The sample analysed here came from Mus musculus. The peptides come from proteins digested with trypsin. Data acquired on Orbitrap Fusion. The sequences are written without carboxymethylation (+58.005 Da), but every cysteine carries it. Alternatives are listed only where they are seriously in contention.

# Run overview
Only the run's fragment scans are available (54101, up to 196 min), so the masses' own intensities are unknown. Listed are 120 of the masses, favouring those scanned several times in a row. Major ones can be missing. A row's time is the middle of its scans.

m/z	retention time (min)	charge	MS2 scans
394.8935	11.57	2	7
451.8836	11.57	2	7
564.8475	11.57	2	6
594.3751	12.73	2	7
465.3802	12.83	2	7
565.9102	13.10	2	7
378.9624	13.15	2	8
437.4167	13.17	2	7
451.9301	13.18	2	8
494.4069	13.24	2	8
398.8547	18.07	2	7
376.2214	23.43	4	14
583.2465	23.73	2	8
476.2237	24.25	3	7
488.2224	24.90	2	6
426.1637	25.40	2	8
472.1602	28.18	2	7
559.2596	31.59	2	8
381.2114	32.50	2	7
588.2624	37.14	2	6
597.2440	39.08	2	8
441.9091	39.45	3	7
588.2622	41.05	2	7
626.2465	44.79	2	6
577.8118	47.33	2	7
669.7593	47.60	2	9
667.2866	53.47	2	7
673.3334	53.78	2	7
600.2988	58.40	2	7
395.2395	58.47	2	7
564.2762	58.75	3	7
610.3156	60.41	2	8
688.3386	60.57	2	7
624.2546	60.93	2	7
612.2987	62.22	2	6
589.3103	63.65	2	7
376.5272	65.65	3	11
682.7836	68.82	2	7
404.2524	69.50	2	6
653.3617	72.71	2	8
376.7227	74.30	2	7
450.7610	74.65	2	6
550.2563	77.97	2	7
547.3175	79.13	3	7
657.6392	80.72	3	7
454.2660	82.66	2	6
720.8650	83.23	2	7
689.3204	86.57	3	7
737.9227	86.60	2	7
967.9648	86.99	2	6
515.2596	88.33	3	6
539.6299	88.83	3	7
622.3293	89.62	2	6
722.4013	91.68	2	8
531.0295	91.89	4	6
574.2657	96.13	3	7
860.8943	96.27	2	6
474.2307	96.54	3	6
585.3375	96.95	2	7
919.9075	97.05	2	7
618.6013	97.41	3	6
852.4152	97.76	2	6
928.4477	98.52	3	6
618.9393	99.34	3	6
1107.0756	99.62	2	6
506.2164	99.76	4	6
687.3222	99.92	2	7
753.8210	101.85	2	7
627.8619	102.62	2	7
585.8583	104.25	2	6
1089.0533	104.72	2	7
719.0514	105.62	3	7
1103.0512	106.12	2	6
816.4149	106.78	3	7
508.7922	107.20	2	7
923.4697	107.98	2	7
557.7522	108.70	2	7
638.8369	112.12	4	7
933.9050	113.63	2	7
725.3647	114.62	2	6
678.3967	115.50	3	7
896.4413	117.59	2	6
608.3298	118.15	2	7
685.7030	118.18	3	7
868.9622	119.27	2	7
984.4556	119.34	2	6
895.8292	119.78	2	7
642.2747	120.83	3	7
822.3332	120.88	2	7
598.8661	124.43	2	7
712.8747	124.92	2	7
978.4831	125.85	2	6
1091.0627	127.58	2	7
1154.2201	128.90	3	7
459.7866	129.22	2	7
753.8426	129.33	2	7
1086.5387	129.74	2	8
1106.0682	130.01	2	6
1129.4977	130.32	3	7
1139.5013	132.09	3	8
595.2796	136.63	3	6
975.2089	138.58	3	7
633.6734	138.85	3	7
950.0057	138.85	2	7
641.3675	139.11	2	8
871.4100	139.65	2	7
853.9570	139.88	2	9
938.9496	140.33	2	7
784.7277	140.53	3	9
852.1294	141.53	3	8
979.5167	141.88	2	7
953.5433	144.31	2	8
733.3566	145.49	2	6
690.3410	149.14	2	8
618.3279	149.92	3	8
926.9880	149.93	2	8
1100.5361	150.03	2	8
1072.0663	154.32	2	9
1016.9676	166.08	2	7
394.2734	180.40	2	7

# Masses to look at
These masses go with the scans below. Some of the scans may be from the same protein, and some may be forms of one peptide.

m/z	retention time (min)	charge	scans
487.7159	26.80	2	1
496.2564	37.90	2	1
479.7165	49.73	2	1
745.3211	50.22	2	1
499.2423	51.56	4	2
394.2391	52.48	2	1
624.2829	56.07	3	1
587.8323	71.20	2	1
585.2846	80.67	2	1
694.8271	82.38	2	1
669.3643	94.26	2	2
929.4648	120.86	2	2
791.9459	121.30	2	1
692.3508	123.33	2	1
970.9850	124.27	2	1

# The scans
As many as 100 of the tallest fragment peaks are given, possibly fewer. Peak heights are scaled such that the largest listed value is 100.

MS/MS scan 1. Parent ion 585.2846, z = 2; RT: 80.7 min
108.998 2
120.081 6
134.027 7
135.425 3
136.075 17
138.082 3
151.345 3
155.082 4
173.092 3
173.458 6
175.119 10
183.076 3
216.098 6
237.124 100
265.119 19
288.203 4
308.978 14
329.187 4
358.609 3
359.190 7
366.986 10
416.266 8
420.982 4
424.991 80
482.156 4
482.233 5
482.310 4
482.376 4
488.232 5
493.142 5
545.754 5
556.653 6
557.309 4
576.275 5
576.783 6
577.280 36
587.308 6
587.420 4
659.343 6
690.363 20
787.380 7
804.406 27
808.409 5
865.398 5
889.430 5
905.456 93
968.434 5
Sequence: TYTNLCQLR
Conf.: 99%
Also possible: none close
Labelled peaks: imm(Y) 136.08, y1+ 175.12, int. TN 216.10, a2+ 237.12, b2+ 265.12, y2+ 288.20, y3+ 416.27, precursor-H2O++ 576.28, y4+ 577.28, y5+ 690.36, y6-NH3+ 787.38, y6+ 804.41, y7+ 905.46

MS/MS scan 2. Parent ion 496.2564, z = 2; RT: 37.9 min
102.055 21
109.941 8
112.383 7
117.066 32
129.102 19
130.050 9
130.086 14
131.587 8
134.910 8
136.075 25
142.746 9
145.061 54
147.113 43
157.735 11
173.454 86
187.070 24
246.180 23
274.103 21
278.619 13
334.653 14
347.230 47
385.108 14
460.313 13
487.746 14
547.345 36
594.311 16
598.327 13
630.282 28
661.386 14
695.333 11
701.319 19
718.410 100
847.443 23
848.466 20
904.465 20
Sequence: SGEGNSITVK
Conf.: 99%
Also possible: none close
Labelled peaks: imm(E) 102.06, a2+ 117.07, y1-H2O+ 129.10, y1-NH3+ 130.09, b2+ 145.06, y1+ 147.11, int. GE 187.07, y2+ 246.18, b3+ 274.10, y3+ 347.23, y4+ 460.31, precursor-NH3++ 487.75, y5+ 547.35, y6+ 661.39, y7+ 718.41, y8+ 847.44, y9+ 904.47

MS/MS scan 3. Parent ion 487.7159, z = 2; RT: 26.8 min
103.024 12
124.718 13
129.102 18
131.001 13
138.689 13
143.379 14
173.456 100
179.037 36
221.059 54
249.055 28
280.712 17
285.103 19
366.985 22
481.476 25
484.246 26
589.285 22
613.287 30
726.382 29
Sequence: SCIEAHEK
Conf.: 90%
Also possible: none close
Labelled peaks: y1-H2O+ 129.10, a2+ 221.06, b2+ 249.06, y4+ 484.25, y5+ 613.29, y6+ 726.38

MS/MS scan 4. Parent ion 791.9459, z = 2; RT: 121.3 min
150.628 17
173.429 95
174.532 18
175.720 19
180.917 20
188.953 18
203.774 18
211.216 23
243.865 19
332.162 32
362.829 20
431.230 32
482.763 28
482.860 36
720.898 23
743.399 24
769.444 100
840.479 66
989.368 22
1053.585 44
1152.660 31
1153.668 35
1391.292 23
Sequence: SPFVVNVAPPLDLSK
Conf.: 90%
Also possible: none close
Labelled peaks: b3+ 332.16, b4+ 431.23, b7+ 743.40, y7+ 769.44, y8+ 840.48, y10+ 1053.59, y11+ 1152.66, y11+ isotope 1153.67

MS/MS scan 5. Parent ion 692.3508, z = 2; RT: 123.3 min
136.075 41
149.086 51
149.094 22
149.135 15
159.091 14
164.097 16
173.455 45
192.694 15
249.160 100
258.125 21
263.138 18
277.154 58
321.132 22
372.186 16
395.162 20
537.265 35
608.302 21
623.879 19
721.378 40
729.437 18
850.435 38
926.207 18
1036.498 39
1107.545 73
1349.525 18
Sequence: LYAWELAFQDK
Conf.: 99%
Also possible: none close
Labelled peaks: imm(Y) 136.08, imm(W) 159.09, a2+ 249.16, int. AW 258.13, b2+ 277.15, y3-H2O+ 372.19, y4+ 537.27, y5+ 608.30, y6+ 721.38, y7+ 850.44, y8+ 1036.50, y9+ 1107.55

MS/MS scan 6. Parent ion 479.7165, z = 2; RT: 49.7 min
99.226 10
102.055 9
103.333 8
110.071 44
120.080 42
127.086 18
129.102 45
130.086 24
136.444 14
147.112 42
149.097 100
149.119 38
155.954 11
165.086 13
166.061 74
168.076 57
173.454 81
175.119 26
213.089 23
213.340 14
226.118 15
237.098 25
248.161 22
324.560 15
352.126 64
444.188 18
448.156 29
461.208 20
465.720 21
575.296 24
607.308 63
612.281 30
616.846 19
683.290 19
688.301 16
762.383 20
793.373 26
Sequence: (fo)-HADPDFTK
Conf.: 90%
Also possible: none close
Labelled peaks: imm(H) 110.07, imm(F) 120.08, y1-H2O+ 129.10, y1-NH3+ 130.09, y1+ 147.11, b1+ 166.06, b2+ 237.10, y2+ 248.16, b3+ 352.13, y5+ 607.31, y7+ 793.37

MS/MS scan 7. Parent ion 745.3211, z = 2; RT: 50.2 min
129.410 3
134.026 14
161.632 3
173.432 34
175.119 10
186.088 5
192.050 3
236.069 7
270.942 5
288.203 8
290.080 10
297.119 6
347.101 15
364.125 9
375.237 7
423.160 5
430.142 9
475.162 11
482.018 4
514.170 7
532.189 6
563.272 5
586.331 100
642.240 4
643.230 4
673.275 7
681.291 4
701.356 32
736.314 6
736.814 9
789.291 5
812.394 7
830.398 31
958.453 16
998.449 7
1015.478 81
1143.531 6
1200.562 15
Sequence: GACGQGQEDPNSLR
Conf.: 99%
Also possible: none close
Labelled peaks: y1+ 175.12, int. GQ 186.09, y2+ 288.20, b3+ 290.08, b4+ 347.10, y3+ 375.24, b5+ 475.16, b6-H2O+ 514.17, y10-H2O++ 563.27, y5+ 586.33, y12++ 681.29, y6+ 701.36, precursor-H2O++ 736.31, precursor-NH3++ 736.81, b8+ 789.29, y7-H2O+ 812.39, y7+ 830.40, y8+ 958.45, y9-NH3+ 998.45, y9+ 1015.48, y10+ 1143.53, y11+ 1200.56

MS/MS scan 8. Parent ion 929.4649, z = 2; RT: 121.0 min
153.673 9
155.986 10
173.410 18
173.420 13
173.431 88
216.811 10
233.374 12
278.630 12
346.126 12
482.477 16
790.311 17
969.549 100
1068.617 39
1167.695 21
Sequence: EDTSEEVVPVLVNNWK
Conf.: 90%
Also possible: none close
Labelled peaks: b3+ 346.13, b7+ 790.31, y8+ 969.55, y9+ 1068.62, y10+ 1167.70

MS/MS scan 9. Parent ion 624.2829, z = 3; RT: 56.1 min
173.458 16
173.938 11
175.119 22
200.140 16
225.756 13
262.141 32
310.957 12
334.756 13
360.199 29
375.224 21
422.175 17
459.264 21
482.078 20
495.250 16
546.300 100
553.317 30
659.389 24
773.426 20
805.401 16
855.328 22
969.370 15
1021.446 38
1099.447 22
Sequence: LNHECAEGGENLSVGQR
Conf.: 99%
Also possible: none close
Labelled peaks: y1+ 175.12, a2+ 200.14, y3+ 360.20, y4+ 459.26, y5+ 546.30, y6+ 659.39, y7+ 773.43, b7+ 855.33, b9+ 969.37

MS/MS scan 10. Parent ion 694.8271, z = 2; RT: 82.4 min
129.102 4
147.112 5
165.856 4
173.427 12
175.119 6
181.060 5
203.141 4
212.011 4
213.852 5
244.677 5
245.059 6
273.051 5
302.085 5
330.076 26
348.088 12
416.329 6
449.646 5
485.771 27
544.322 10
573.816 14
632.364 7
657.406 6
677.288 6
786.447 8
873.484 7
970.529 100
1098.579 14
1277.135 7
Sequence: ECGAPSELLQQR
Conf.: 99%
Also possible: none close
Labelled peaks: y1+ 175.12, b2-H2O+ 273.05, b3-H2O+ 330.08, b3+ 348.09, y8++ 485.77, y4+ 544.32, y5+ 657.41, y6+ 786.45, y7+ 873.48, y8+ 970.53, y10+ 1098.58

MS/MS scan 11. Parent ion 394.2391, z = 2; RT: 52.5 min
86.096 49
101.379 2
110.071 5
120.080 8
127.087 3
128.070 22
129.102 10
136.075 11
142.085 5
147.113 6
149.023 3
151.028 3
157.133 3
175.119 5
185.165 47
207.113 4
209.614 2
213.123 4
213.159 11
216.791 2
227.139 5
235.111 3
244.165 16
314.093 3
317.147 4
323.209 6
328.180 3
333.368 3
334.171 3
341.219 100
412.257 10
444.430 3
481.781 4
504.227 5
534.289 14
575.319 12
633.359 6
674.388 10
Sequence: IVYAPPK
Conf.: 99%
Also possible: none close
Labelled peaks: imm(L/I) 86.10, y1-H2O+ 129.10, imm(Y) 136.08, y1+ 147.11, a2+ 185.17, b2+ 213.16, y2-NH3+ 227.14, y2+ 244.17, y3-H2O+ 323.21, y3+ 341.22, y4+ 412.26, y5+ 575.32, y6+ 674.39

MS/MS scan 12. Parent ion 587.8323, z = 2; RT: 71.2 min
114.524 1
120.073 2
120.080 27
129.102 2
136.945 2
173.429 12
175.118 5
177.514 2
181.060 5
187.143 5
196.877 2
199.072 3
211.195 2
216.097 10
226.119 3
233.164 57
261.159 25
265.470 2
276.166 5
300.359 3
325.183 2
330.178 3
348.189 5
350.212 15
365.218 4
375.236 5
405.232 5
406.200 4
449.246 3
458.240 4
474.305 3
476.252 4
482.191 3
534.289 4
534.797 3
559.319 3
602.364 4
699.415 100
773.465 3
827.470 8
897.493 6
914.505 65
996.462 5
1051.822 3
Sequence: FLSQPQVVTR
Conf.: 99%
Also possible: none close
Labelled peaks: imm(F) 120.08, y1+ 175.12, int. SQ 216.10, int. QP 226.12, a2+ 233.16, b2+ 261.16, y2+ 276.17, b3-H2O+ 330.18, b3+ 348.19, y6++ 350.21, y3+ 375.24, y7-H2O++ 405.23, y8-NH3++ 449.25, b4-H2O+ 458.24, y4+ 474.31, b4+ 476.25, y5+ 602.36, y6+ 699.42, y7+ 827.47, y8-NH3+ 897.49, y8+ 914.51

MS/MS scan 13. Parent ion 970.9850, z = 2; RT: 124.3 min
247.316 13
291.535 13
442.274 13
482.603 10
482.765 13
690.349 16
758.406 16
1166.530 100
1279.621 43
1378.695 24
Sequence: ITSNFVIPSEYWVEEK
Conf.: 90%
Also possible: none close
Labelled peaks: y5+ 690.35, b7-NH3+ 758.41, y9+ 1166.53, y10+ 1279.62, y11+ 1378.70

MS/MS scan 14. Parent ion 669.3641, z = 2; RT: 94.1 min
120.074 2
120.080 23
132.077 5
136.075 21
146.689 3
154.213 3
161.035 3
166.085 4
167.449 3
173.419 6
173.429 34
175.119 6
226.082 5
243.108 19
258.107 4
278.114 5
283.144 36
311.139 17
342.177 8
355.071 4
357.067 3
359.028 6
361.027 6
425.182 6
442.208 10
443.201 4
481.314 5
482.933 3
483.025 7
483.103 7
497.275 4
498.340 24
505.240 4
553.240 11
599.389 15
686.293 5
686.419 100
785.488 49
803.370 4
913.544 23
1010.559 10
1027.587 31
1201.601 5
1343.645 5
Sequence: FYNQVSTPLLR
Conf.: 99%
Also possible: none close
Labelled peaks: imm(F) 120.08, imm(Y) 136.08, y1+ 175.12, int. NQ 243.11, int. YN 278.11, a2+ 283.14, b2+ 311.14, int. NQV 342.18, b3+ 425.18, y4-NH3+ 481.31, y4+ 498.34, int. YNQV 505.24, b4+ 553.24, y5+ 599.39, y6+ 686.42, y7+ 785.49, y8+ 913.54, y9-NH3+ 1010.56, y9+ 1027.59

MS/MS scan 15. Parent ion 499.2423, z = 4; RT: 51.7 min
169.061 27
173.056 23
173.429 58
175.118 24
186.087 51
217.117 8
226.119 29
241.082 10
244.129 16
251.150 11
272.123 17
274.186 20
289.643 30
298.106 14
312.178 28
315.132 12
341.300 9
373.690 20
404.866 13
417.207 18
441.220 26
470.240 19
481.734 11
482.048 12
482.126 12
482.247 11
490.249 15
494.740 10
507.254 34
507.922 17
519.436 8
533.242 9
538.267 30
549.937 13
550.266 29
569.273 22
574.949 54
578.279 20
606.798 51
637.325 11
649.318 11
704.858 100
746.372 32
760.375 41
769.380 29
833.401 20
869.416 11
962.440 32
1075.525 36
Sequence: unidentified

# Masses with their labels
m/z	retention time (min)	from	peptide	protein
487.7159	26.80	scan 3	SCIEAHEK	Mkrn1
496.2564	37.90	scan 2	SGEGNSITVK	Abcc1
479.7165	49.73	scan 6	(fo)-HADPDFTK	Itih2
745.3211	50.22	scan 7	GACGQGQEDPNSLR	Htra1
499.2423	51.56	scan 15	unlabelled	-
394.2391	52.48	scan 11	IVYAPPK	Abcc1
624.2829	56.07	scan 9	LNHECAEGGENLSVGQR	Abcc1
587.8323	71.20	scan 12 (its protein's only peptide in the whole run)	FLSQPQVVTR	Syngr2 (rests on one peptide)
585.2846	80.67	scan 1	TYTNLCQLR	Htra1
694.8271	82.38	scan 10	ECGAPSELLQQR	Abcc1
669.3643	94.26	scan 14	FYNQVSTPLLR	Itih2
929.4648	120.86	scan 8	EDTSEEVVPVLVNNWK	Abcc1
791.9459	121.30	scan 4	SPFVVNVAPPLDLSK	Flnc
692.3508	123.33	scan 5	LYAWELAFQDK	Abcc1
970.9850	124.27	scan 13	ITSNFVIPSEYWVEEK	Mkrn1

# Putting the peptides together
- Scans 1 and 7: 2 peptides of Serine protease HTRA1 (Htra1, Q9R118). These scans cover residues 125-133 and 153-166 of its 480 residues.
- Scans 2, 5, 8, 9, 10 and 11: 6 peptides of Multidrug resistance-associated protein 1 (Abcc1, O35379). These scans cover residues 247-262, 275-281, 518-528, 638-647, 1416-1432 and 1504-1515 of its 1528 residues.
- Scans 3 and 13: 2 peptides of E3 ubiquitin-protein ligase makorin-1 (Mkrn1, Q9QXP6). These scans cover residues 258-265 and 336-351 of its 481 residues.
- Scans 6 and 14: 2 peptides of Inter-alpha-trypsin inhibitor heavy chain H2 (Itih2, Q61703). These scans cover residues 489-499 and 574-581 of its 946 residues.